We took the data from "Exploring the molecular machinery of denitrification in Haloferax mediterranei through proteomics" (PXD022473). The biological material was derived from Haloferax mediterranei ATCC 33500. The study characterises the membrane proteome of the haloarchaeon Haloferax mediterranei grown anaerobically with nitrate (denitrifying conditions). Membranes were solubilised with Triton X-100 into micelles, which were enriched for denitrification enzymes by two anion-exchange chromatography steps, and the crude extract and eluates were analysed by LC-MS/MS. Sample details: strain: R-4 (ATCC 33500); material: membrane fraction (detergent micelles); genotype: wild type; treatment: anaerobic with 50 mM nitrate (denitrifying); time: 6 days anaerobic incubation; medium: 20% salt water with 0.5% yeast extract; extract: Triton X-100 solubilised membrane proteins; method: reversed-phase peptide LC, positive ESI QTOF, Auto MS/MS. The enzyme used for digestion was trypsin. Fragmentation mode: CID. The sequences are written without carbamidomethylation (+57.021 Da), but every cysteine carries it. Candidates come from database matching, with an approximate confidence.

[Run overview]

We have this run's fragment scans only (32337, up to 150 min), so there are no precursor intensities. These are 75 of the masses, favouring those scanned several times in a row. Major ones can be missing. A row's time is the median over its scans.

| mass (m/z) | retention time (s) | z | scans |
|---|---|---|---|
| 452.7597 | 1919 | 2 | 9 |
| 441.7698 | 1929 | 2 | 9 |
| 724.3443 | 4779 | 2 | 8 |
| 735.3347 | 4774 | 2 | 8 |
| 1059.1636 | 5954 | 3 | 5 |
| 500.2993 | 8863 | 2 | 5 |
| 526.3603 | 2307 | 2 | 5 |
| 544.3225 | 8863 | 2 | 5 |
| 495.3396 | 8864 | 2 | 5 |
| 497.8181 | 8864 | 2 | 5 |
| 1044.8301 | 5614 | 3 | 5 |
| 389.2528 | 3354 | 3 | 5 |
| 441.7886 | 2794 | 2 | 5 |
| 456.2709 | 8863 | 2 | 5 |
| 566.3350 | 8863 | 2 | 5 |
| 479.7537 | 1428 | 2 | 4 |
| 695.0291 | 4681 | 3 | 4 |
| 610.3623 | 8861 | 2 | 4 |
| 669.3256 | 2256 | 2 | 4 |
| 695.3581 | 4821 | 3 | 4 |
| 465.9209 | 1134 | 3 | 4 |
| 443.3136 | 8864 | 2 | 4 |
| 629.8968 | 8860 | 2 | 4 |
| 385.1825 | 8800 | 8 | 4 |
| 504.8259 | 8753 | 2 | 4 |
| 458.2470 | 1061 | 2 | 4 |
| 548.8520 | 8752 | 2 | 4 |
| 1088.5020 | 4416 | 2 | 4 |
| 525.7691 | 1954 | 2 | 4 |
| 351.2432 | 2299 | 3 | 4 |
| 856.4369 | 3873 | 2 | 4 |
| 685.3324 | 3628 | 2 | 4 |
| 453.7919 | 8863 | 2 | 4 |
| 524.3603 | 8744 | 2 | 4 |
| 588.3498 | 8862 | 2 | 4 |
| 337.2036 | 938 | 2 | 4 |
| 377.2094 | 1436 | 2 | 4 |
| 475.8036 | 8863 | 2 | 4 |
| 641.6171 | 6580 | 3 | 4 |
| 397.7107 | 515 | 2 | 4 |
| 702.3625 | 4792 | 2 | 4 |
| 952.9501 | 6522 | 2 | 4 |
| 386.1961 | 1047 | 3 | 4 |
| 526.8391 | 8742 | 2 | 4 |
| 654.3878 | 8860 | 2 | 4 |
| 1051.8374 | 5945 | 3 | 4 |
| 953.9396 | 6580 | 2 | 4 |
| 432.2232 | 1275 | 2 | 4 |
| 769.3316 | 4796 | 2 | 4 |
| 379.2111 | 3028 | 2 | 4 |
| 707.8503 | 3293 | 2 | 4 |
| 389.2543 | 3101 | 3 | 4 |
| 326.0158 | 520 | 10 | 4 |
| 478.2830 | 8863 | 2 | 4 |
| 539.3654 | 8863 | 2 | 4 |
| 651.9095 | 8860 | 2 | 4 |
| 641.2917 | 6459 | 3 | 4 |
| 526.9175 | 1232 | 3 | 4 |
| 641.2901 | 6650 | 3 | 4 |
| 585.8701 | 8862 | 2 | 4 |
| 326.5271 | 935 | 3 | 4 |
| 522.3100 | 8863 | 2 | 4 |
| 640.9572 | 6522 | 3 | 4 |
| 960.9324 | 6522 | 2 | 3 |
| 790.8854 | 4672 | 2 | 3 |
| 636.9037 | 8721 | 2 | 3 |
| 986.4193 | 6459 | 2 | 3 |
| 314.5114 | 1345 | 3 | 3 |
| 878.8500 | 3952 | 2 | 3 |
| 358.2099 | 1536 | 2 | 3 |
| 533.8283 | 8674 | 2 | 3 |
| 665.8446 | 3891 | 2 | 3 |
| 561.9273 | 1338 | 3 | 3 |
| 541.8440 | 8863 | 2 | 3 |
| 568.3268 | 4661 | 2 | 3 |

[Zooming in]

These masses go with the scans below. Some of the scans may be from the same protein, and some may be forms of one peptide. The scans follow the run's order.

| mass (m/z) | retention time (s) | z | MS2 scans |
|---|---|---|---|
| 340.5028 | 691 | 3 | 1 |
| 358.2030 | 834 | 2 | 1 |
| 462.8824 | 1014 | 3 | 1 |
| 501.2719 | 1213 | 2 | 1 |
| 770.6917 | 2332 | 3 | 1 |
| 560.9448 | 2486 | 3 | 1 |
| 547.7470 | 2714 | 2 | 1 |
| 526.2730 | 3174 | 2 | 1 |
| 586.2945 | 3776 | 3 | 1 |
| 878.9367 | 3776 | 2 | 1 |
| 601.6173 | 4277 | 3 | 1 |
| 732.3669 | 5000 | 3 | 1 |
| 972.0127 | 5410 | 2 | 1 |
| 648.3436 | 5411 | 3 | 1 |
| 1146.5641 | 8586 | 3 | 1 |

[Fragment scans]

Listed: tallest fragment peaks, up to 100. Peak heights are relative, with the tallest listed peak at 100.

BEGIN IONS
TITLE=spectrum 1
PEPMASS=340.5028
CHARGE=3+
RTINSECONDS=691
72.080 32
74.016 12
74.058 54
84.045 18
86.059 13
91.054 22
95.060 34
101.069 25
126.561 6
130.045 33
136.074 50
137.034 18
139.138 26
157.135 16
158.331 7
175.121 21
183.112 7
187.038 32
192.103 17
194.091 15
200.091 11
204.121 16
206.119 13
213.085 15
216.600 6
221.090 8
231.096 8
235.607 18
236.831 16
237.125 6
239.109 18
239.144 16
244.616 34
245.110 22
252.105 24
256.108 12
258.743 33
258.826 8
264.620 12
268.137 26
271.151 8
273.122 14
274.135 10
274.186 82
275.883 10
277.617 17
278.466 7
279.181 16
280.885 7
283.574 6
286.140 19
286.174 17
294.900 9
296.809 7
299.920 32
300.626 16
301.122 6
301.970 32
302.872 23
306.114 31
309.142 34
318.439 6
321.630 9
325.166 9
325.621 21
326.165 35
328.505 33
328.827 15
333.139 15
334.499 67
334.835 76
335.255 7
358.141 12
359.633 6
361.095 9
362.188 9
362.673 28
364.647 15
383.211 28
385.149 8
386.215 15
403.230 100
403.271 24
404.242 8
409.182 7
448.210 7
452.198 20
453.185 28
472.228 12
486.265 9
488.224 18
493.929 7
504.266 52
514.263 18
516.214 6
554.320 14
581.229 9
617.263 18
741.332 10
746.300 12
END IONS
Annotated peaks:
175.121 → y1+
274.186 → y2+
403.230 → y3+
504.266 → y4+
252.105 → b3+
516.214 → b5+
617.263 → b6+
309.142 → b6++
746.300 → b7+
486.265 → y4-H2O+
325.166 → y5-H2O++
364.647 → b7-H2O++
488.224 → a5+
334.499 → prec-H2O+++
72.080 → immonium V
74.058 → immonium T
84.045 → immonium E-H2O
136.074 → immonium Y
334.835 → prec-H2O+++ isotope
Candidate: GGHTYTEVR (0.95)
Source protein: 2-oxoglutarate synthase subunit KorA (porA, I3R4C1)

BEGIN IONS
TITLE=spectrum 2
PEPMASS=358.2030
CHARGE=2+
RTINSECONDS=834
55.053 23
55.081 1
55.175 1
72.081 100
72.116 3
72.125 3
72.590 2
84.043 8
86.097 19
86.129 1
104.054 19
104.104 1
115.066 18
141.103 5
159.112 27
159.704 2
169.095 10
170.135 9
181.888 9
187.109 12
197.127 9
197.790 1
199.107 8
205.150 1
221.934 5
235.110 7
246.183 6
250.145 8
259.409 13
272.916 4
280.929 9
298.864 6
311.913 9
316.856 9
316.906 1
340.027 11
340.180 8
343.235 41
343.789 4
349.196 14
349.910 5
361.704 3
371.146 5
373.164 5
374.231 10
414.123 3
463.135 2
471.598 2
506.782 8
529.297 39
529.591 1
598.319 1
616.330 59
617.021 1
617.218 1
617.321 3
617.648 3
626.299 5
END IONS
Annotated peaks:
246.183 → y2+
343.235 → y3+
529.297 → y5+
616.330 → y6+
187.109 → b2+
598.319 → y6-H2O+
169.095 → b2-H2O+
159.112 → a2+
349.196 → prec-H2O++
72.081 → immonium V
Candidate: VSADPVK (0.65)
Source protein: 2-oxoglutarate synthase subunit KorA (porA, I3R4C1), if the peptide is right

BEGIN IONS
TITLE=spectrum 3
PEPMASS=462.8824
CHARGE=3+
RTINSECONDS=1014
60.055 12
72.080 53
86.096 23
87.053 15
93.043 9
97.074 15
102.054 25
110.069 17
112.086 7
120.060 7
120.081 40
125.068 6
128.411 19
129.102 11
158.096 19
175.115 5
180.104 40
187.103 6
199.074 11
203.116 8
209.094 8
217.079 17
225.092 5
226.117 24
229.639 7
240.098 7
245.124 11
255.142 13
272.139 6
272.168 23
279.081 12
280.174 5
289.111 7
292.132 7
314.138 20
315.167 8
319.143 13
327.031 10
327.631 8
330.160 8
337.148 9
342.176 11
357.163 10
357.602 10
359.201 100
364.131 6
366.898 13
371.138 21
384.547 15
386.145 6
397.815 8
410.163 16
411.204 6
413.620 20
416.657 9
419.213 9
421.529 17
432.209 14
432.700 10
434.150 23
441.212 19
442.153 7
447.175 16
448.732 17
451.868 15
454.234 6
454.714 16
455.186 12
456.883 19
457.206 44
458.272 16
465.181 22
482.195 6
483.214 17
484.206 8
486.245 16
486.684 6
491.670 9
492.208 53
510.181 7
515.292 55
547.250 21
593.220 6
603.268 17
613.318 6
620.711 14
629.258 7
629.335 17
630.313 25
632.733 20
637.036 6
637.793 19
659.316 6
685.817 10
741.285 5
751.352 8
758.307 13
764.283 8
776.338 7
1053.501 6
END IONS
Annotated peaks:
175.115 → y1+
272.168 → y2+
359.201 → y3+
180.104 → y3++
458.272 → y4+
229.639 → y4++
515.292 → y5+
629.335 → y6+
315.167 → y6++
629.258 → b5+
758.307 → b6+
465.181 → b8++
158.096 → y1-NH3+
255.142 → y2-NH3+
342.176 → y3-NH3+
547.250 → y10-H2O++
741.285 → b6-NH3+
371.138 → b6-NH3++
456.883 → prec-H2O+++
457.206 → prec-NH3+++
482.195 → internal-QHDT
72.080 → immonium V
87.053 → immonium N
102.054 → immonium E
110.069 → immonium H
112.086 → immonium R-NH3
120.081 → immonium F
Candidate: FQHDTENGVSPR (0.90)
Source protein: 2-oxoglutarate synthase subunit KorA (porA, I3R4C1)

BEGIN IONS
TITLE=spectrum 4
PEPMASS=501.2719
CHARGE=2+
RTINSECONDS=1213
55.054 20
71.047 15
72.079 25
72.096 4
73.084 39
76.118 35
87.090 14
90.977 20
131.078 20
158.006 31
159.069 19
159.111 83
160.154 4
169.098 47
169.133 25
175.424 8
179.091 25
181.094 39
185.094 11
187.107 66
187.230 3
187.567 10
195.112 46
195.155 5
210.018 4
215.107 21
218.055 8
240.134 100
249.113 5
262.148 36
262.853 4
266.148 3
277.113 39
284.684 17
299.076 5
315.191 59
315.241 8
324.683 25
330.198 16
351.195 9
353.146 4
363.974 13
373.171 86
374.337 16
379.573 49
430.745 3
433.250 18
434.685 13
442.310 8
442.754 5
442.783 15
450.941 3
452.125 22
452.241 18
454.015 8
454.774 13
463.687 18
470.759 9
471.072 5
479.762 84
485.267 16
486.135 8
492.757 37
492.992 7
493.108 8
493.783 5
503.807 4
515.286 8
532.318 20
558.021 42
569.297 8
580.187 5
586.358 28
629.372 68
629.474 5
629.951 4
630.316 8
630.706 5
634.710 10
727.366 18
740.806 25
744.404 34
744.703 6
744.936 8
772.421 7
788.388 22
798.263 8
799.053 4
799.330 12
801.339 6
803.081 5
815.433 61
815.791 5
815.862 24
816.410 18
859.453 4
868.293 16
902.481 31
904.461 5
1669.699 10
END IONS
Annotated peaks:
262.148 → y2+
433.250 → y3+
532.318 → y4+
629.372 → y5+
315.191 → y5++
744.404 → y6+
815.433 → y7+
902.481 → y8+
187.107 → b2+
373.171 → b4+
569.297 → b6+
515.286 → y4-NH3+
727.366 → y6-NH3+
169.098 → b2-H2O+
240.134 → b3-H2O+
159.111 → a2+
492.757 → prec-NH3++
72.079 → immonium V
Candidate: VSADPVK(carb)SR (0.90)
Source protein: 2-oxoglutarate synthase subunit KorA (porA, I3R4C1)

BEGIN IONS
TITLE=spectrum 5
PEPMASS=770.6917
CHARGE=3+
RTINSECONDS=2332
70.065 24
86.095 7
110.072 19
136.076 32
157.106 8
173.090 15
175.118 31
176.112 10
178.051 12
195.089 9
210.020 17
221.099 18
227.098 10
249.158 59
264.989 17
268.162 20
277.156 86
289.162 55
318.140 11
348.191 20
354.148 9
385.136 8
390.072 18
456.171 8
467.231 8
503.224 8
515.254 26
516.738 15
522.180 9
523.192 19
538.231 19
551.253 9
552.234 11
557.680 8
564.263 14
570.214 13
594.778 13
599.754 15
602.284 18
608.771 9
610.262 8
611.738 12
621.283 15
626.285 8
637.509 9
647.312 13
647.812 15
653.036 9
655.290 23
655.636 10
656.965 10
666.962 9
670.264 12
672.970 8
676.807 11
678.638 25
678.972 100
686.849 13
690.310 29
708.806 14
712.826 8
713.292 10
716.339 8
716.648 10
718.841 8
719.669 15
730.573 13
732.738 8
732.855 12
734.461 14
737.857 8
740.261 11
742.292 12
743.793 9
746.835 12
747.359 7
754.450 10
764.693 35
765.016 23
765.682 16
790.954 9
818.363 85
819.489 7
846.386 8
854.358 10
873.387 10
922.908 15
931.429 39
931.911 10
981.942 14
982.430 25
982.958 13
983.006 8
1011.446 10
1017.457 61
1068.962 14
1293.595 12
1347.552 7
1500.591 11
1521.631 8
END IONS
Annotated peaks:
175.118 → y1+
289.162 → y2+
515.254 → y4+
602.284 → y5+
818.363 → y7+
1293.595 → y12+
647.312 → y12++
712.826 → y13++
931.429 → y17++
981.942 → y18++
678.638 → y19+++
716.339 → y20+++
277.156 → b2+
348.191 → b3+
1017.457 → b9+
690.310 → b13++
1011.446 → b19++
157.106 → y1-H2O+
922.908 → y17-NH3++
737.857 → b14-H2O++
846.386 → b16-NH3++
249.158 → a2+
764.693 → prec-H2O+++
765.016 → prec-NH3+++
173.090 → internal-AT
195.089 → internal-GH
70.065 → immonium P
86.095 → immonium L/I
110.072 → immonium H
136.076 → immonium Y
647.812 → y12++ isotope
Candidate: YLATGNEHMPAGHISESPENR (0.99)
Source protein: 2-oxoglutarate synthase subunit KorA (porA, I3R4C1)

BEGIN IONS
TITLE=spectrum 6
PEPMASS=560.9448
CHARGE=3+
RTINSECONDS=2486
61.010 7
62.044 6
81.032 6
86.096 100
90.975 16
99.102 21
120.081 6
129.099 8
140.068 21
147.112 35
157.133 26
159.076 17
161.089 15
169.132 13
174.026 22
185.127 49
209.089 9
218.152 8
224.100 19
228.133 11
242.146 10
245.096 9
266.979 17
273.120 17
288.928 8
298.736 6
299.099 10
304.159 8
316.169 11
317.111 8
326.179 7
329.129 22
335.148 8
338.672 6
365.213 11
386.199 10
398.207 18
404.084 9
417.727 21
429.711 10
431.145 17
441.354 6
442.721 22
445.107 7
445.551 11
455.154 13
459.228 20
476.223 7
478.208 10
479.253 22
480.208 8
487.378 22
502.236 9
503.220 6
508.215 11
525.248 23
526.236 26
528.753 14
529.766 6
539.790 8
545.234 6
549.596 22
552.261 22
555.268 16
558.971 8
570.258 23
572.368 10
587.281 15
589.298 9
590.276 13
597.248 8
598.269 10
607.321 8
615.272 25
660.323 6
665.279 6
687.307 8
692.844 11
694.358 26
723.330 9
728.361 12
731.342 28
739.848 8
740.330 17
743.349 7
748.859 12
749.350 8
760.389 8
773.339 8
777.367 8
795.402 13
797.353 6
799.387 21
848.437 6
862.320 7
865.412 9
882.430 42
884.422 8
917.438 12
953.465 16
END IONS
Annotated peaks:
147.112 → y1+
218.152 → y2+
365.213 → y3+
479.253 → y4+
607.321 → y5+
304.159 → y5++
694.358 → y6+
795.402 → y7+
398.207 → y7++
882.430 → y8+
953.465 → y9+
748.859 → y16++
185.127 → b2+
242.146 → b3+
386.199 → b5+
615.272 → b8+
728.361 → b9+
799.387 → b10+
338.672 → y6-H2O++
865.412 → y8-NH3+
739.848 → y16-H2O++
740.330 → y16-NH3++
157.133 → a2+
587.281 → a8+
555.268 → prec-NH3+++
273.120 → internal-AGGS
317.111 → internal-GSGD
86.096 → immonium L/I
120.081 → immonium F
Candidate: IAGGSGDGIASTSQNFAK (0.99)
Source protein: 2-oxoglutarate synthase subunit KorA (porA, I3R4C1)

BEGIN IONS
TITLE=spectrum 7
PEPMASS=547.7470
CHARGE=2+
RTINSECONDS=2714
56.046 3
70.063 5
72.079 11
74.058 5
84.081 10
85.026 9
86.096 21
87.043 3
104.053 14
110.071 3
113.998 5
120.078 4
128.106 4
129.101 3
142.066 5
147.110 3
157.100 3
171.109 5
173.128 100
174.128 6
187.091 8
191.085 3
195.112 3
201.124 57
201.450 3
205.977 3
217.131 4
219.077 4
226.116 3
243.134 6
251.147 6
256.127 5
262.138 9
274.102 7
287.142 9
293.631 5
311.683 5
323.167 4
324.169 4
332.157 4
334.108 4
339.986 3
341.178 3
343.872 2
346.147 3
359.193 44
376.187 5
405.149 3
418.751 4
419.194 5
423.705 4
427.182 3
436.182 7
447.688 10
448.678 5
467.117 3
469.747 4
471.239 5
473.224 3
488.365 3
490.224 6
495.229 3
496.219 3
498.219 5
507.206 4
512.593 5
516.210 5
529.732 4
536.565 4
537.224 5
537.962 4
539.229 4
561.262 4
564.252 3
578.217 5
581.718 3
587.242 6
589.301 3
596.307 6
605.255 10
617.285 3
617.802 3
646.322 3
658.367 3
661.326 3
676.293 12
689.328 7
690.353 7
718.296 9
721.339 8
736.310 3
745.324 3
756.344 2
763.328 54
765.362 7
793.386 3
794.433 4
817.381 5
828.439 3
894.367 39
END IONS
Annotated peaks:
147.110 → y1+
262.138 → y2+
359.193 → y3+
490.224 → y4+
561.262 → y5+
676.293 → y6+
763.328 → y7+
894.367 → y8+
447.688 → y8++
201.124 → b2+
419.194 → b4+
605.255 → b6+
736.310 → b7+
129.101 → y1-H2O+
341.178 → y3-H2O+
745.324 → y7-H2O+
495.229 → y9-H2O++
516.210 → b5-H2O+
587.242 → b6-H2O+
718.296 → b7-H2O+
173.128 → a2+
539.229 → prec-NH3++
191.085 → internal-MS-CO
219.077 → internal-MS
274.102 → internal-SDA
70.063 → immonium P
84.081 → immonium K-NH3
86.096 → immonium L/I
104.053 → immonium M
Candidate: SLMSDAMPDK (0.99)
Source protein: 2-oxoglutarate synthase subunit KorA (porA, I3R4C1)

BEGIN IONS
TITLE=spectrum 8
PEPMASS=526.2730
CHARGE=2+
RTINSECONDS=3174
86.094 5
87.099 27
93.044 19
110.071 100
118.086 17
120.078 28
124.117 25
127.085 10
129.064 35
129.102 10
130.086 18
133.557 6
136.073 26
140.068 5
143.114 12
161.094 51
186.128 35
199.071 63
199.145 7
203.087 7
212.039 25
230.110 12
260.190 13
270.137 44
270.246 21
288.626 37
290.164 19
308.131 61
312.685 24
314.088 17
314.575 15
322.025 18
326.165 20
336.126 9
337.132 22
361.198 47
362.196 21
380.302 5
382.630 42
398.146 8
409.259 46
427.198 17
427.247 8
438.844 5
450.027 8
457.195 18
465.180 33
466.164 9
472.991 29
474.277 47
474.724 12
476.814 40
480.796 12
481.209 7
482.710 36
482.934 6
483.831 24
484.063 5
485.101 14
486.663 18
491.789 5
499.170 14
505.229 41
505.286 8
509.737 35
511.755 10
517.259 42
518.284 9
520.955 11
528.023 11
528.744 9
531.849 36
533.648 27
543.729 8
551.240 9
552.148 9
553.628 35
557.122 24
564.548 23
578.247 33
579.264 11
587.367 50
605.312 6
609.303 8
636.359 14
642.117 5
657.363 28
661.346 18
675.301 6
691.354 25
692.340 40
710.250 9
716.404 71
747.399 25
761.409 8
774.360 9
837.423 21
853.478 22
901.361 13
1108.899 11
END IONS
Annotated peaks:
361.198 → y2+
474.277 → y3+
587.367 → y4+
716.404 → y5+
853.478 → y6+
199.071 → b2+
336.126 → b3+
465.180 → b4+
578.247 → b5+
691.354 → b6+
308.131 → a3+
517.259 → prec-H2O++
86.094 → immonium L/I
110.071 → immonium H
Candidate: T(-h2o)DHELIWR (0.55) or TD(-h2o)HELIWR (0.35)
Source protein: 2-oxoglutarate synthase subunit KorA (porA, I3R4C1)

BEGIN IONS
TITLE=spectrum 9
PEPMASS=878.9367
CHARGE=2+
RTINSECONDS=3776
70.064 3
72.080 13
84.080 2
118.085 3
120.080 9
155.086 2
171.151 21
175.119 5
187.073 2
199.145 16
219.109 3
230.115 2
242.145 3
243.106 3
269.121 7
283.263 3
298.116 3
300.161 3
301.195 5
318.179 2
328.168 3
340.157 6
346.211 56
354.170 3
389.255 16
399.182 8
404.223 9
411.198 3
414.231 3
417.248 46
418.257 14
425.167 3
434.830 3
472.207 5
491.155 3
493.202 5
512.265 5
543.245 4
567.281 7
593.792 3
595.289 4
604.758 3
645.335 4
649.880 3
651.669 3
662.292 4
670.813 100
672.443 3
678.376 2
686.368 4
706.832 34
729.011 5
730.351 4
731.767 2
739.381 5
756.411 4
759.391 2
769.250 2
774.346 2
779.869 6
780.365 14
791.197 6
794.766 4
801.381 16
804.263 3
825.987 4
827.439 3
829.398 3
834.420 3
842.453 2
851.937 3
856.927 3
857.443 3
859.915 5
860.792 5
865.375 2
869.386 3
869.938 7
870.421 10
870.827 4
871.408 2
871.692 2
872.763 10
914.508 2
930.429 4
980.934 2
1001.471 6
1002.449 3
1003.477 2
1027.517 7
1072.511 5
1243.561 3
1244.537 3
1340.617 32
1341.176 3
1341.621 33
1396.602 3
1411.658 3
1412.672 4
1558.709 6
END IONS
Annotated peaks:
175.119 → y1+
404.223 → y3+
567.281 → y4+
730.351 → y5+
801.381 → y6+
930.429 → y7+
1001.471 → y8+
1072.511 → y9+
1243.561 → y11+
1340.617 → y12+
670.813 → y12++
1411.658 → y13+
1558.709 → y14+
779.869 → y14++
829.398 → y15++
199.145 → b2+
346.211 → b3+
417.248 → b4+
756.411 → b8+
827.439 → b9+
1027.517 → b11+
662.292 → y12-NH3++
739.381 → b8-NH3+
171.151 → a2+
389.255 → a4+
869.938 → prec-H2O++
870.421 → prec-NH3++
230.115 → internal-QT
243.106 → internal-GNA
318.179 → internal-VFA
411.198 → internal-PGNAA
70.064 → immonium P
72.080 → immonium V
120.080 → immonium F
1341.621 → y12+ isotope
1412.672 → y13+ isotope
Candidate: VVFAPGNAAEAYYQTR (0.99)
Source protein: 2-oxoglutarate synthase subunit KorA (porA, I3R4C1)

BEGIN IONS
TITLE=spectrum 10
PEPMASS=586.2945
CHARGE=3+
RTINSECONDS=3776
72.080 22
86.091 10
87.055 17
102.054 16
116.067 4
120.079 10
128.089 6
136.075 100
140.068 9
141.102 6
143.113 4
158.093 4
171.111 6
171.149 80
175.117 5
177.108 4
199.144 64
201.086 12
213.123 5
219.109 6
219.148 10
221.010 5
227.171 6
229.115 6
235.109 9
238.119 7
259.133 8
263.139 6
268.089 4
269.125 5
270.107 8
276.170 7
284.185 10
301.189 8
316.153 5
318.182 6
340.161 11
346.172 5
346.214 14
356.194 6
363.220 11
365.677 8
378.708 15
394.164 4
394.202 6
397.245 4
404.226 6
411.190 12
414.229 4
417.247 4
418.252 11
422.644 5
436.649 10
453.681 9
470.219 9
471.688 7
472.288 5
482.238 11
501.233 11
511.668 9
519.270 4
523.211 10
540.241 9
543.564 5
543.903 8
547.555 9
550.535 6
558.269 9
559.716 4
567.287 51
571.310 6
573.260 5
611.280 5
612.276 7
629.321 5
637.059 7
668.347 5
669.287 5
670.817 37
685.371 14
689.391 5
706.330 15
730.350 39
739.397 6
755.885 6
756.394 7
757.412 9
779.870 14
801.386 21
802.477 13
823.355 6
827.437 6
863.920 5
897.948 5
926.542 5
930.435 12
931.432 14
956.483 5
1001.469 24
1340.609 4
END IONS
The same neutral mass as scan 9, at another charge and at about the same time. The peaks in common include that scan's y4+, y5+, y6+, y7+, y8+, y12+, y12++ and y14++.
Annotated peaks:
175.117 → y1+
276.170 → y2+
404.226 → y3+
567.287 → y4+
730.350 → y5+
365.677 → y5++
801.386 → y6+
930.435 → y7+
1001.469 → y8+
501.233 → y8++
1340.609 → y12+
670.817 → y12++
706.330 → y13++
779.870 → y14++
199.144 → b2+
346.214 → b3+
417.247 → b4+
685.371 → b7+
756.394 → b8+
827.437 → b9+
956.483 → b10+
158.093 → y1-NH3+
668.347 → b7-NH3+
171.149 → a2+
201.086 → internal-AE
235.109 → internal-AY
269.125 → internal-PGN
318.182 → internal-VFA
340.161 → internal-APGN
540.241 → internal-PGNAAE
72.080 → immonium V
87.055 → immonium N
102.054 → immonium E
120.079 → immonium F
136.075 → immonium Y
931.432 → y7+ isotope
Candidate: VVFAPGNAAEAYYQTR (0.99)
Source protein: 2-oxoglutarate synthase subunit KorA (porA, I3R4C1)

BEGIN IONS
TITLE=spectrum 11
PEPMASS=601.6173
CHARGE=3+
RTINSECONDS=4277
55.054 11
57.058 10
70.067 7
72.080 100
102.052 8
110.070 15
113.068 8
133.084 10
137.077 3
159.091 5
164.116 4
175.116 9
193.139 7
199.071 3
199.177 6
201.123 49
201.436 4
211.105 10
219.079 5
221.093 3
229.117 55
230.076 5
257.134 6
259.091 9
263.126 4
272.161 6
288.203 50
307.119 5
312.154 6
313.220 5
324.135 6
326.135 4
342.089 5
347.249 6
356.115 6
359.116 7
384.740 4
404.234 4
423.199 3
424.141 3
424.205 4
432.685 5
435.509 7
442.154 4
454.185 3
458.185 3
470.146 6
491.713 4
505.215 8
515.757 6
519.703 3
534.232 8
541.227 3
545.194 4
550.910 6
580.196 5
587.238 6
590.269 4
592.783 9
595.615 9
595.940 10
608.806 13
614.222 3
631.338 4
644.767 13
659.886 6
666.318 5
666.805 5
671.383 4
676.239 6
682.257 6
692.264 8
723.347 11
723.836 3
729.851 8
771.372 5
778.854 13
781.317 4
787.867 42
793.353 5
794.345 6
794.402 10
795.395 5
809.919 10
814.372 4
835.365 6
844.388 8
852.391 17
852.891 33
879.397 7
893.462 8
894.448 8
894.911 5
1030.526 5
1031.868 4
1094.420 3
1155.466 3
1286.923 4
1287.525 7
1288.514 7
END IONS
Annotated peaks:
175.116 → y1+
288.203 → y2+
631.338 → y5+
794.402 → y6+
893.462 → y7+
1030.526 → y8+
608.806 → y9++
666.318 → y10++
723.347 → y11++
787.867 → y12++
852.391 → y13++
229.117 → b2+
587.238 → b5+
505.215 → b8++
1287.525 → b10+
778.854 → y12-H2O++
211.105 → b2-H2O+
454.185 → b4-H2O+
1155.466 → b9-NH3+
201.123 → a2+
595.615 → prec-H2O+++
595.940 → prec-NH3+++
230.076 → internal-ND
259.091 → internal-EE
359.116 → internal-END
545.194 → internal-ENDW
72.080 → immonium V
110.070 → immonium H
159.091 → immonium W
852.891 → y13++ isotope
Candidate: VEENDWHVYDIDLR (0.99)
Source protein: 2-oxoglutarate synthase subunit KorA (porA, I3R4C1)

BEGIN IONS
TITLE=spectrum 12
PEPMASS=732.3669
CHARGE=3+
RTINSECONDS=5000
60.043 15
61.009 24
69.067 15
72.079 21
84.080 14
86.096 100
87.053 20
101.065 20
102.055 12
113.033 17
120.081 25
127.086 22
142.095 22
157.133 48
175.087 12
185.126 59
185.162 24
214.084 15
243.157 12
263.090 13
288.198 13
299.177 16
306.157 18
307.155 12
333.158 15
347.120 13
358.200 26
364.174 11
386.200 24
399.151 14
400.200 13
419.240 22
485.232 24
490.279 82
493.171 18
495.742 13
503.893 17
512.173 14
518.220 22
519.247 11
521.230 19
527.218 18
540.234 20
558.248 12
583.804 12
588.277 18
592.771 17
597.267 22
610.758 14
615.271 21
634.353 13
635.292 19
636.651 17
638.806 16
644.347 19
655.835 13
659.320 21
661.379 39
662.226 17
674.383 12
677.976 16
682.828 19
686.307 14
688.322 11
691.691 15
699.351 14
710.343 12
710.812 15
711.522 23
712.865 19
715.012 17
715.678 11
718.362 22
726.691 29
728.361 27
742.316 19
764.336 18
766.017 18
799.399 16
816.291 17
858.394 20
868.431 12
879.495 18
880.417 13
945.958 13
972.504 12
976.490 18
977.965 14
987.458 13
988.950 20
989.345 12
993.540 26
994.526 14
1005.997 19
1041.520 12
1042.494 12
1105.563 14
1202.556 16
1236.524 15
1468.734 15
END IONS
Against scan 6, this peptide measures about 514.27 Da heavier. Shared peaks include that scan's b2+, b5+, b8+, b9+ and b10+. Moved by the same mass, divided by the ion's charge: scan 6's y1+ to 661.379 (y5+ here), y3+ to 879.495 (y7+ here), y4+ to 993.540 (y8+ here), y16++ to 1005.997 (y20++ here).
Annotated peaks:
306.157 → y2+
419.240 → y3+
490.279 → y4+
661.379 → y5+
879.495 → y7+
993.540 → y8+
1005.997 → y20++
1041.520 → y21++
185.126 → b2+
386.200 → b5+
558.248 → b7+
615.271 → b8+
728.361 → b9+
799.399 → b10+
987.458 → b12+
1202.556 → b14+
644.347 → y5-NH3+
358.200 → y6-NH3++
976.490 → y8-NH3+
540.234 → b7-H2O+
597.267 → b8-H2O+
710.343 → b9-H2O+
868.431 → b11-H2O+
880.417 → b19-NH3++
157.133 → a2+
726.691 → prec-NH3+++
60.043 → immonium S
86.096 → immonium L/I
120.081 → immonium F
Candidate: IAGGSGDGIASTSQNFAK(carb)ALMR (0.90)
Source protein: 2-oxoglutarate synthase subunit KorA (porA, I3R4C1)

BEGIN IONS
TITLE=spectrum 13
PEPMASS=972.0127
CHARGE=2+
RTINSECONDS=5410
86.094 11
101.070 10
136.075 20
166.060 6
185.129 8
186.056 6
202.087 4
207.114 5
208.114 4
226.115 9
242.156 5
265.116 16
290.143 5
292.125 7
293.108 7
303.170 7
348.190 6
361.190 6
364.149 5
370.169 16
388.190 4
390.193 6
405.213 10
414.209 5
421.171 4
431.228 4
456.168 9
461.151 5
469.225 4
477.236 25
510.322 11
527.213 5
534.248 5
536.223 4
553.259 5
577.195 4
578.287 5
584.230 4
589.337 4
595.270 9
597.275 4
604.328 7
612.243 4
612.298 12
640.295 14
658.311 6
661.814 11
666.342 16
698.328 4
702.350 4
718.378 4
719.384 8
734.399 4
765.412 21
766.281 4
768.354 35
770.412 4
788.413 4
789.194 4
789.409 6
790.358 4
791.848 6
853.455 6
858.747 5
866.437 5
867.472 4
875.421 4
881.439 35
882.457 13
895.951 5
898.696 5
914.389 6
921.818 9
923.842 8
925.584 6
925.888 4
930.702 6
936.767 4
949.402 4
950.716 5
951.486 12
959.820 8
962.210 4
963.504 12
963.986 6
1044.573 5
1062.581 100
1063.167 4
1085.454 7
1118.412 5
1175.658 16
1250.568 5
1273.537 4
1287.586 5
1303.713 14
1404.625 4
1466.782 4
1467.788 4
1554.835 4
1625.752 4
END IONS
Annotated peaks:
390.193 → y3+
553.259 → y4+
666.342 → y5+
765.412 → y6+
1062.581 → y9+
1175.658 → y10+
1303.713 → y11+
1466.782 → y12+
185.129 → b2+
348.190 → b3+
477.236 → b4+
640.295 → b5+
768.354 → b6+
881.439 → b7+
1044.573 → y9-H2O+
789.409 → y13-H2O++
612.298 → a5+
963.504 → prec-NH3++
292.125 → internal-YQ
364.149 → internal-AYE
405.213 → internal-YQI
421.171 → internal-EYQ
527.213 → internal-AYEY
584.230 → internal-YEYQ
86.094 → immonium L/I
101.070 → immonium Q
136.075 → immonium Y
1467.788 → y12+ isotope
Candidate: LAYEYQIPSIVLYDQK (0.99)
Source protein: 2-oxoglutarate synthase subunit KorA (porA, I3R4C1)

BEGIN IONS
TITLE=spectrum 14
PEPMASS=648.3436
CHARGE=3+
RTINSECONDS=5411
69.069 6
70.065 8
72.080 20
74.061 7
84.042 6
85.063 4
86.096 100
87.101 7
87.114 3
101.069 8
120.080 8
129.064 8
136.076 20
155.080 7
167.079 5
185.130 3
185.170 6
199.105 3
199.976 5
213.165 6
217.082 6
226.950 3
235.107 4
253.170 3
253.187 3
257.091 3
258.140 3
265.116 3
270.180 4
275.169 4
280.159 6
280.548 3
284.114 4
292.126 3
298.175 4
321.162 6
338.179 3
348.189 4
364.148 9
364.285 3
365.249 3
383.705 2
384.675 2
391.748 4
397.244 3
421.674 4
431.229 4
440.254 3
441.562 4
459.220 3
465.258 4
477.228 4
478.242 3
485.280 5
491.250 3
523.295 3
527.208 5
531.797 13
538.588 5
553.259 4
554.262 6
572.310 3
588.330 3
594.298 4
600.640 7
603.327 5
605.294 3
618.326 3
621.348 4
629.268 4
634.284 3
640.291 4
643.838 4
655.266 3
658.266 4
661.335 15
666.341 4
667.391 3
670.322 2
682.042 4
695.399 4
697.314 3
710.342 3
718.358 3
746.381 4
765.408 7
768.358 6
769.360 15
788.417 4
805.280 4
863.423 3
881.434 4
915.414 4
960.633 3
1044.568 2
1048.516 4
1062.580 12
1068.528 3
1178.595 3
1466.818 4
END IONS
Same neutral mass as scan 13, at another charge and at about the same time. The peaks in common include scan 13's b4+, b5+, b6+, b7+, y4+, y5+, y6+ and y9+.
Annotated peaks:
74.061 → y1++
275.169 → y2+
553.259 → y4+
666.341 → y5+
765.408 → y6+
1062.580 → y9+
531.797 → y9++
588.330 → y10++
1466.818 → y12+
185.130 → b2+
348.189 → b3+
477.228 → b4+
640.291 → b5+
768.358 → b6+
881.434 → b7+
1178.595 → b10+
258.140 → y2-NH3+
431.229 → y7-NH3++
1044.568 → y9-H2O+
643.838 → y11-NH3++
459.220 → b4-H2O+
863.423 → b7-H2O+
1048.516 → b9-NH3+
235.107 → internal-AY
292.126 → internal-YQ
298.175 → internal-IPS
364.148 → internal-AYE
397.244 → internal-PSIV
491.250 → internal-VLYD
527.208 → internal-AYEY
70.065 → immonium P
72.080 → immonium V
86.096 → immonium L/I
101.069 → immonium Q
136.076 → immonium Y
87.101 → immonium L/I isotope
Candidate: LAYEYQIPSIVLYDQK (0.99)
Source protein: 2-oxoglutarate synthase subunit KorA (porA, I3R4C1)

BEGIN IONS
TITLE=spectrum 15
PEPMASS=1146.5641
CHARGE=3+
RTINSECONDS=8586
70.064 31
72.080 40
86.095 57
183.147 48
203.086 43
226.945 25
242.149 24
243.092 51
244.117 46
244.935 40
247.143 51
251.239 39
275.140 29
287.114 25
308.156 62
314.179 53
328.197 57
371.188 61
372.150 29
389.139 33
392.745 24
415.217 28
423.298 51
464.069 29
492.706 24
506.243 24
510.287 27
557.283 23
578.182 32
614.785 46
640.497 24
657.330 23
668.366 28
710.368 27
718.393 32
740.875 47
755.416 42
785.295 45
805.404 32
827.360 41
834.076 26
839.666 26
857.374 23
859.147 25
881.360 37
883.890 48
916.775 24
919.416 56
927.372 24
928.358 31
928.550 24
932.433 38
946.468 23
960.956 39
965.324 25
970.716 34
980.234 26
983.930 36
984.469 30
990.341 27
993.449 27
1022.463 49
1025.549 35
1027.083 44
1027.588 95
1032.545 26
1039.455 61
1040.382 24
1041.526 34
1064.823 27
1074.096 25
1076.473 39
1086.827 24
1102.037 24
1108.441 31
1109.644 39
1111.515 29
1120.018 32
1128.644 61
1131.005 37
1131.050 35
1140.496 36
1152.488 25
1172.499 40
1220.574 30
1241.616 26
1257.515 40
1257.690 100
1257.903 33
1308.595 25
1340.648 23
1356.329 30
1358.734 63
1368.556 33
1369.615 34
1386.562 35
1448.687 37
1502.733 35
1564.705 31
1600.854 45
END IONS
Annotated peaks:
506.243 → y4+
718.393 → y6+
1027.588 → y9+
1128.644 → y10+
1257.690 → y11+
1358.734 → y12+
1600.854 → y14+
203.086 → b2+
1039.455 → b12+
1257.515 → b14+
1386.562 → b15+
1152.488 → b13-H2O+
1368.556 → b15-H2O+
242.149 → internal-GLA
415.217 → internal-AEIT
423.298 → internal-PLVL
70.064 → immonium P
72.080 → immonium V
86.095 → immonium L/I
Candidate: AMSGSSGGGFSLMSEPLGLAEITETPLVLVEAMR (0.90)
Source protein: 2-oxoglutarate synthase subunit KorA (porA, I3R4C1)

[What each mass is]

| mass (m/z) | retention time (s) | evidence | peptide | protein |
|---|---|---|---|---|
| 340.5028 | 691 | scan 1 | GGHTYTEVR | porA |
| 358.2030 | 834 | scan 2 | VSADPVK (uncertain) | porA, if the peptide is right |
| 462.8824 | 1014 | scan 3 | FQHDTENGVSPR | porA |
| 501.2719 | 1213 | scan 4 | VSADPVK(carb)SR | porA |
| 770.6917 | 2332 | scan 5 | YLATGNEHMPAGHISESPENR | porA |
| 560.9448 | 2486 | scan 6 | IAGGSGDGIASTSQNFAK | porA |
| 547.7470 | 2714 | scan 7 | SLMSDAMPDK | porA |
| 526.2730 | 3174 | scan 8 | T(-h2o)DHELIWR (site uncertain) | porA |
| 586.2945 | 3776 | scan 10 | VVFAPGNAAEAYYQTR | porA |
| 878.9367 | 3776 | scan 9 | VVFAPGNAAEAYYQTR | porA |
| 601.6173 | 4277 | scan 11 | VEENDWHVYDIDLR | porA |
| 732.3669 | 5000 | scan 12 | IAGGSGDGIASTSQNFAK(carb)ALMR | porA |
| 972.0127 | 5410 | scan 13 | LAYEYQIPSIVLYDQK | porA |
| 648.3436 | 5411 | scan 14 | LAYEYQIPSIVLYDQK | porA |
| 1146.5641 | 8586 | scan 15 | AMSGSSGGGFSLMSEPLGLAEITETPLVLVEAMR | porA |

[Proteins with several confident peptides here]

- Scans 1, 3, 4, 5, 6, 7, 8, 9, 10, 11, 12, 13, 14 and 15: 12 peptides of 2-oxoglutarate synthase subunit KorA (porA, I3R4C1). These scans cover residues 2-31, 48-65, 129-142, 175-184, 292-325, 355-370, 375-390, 434-445 and 455-475 of its 631 residues. Scan 2 may belong here too.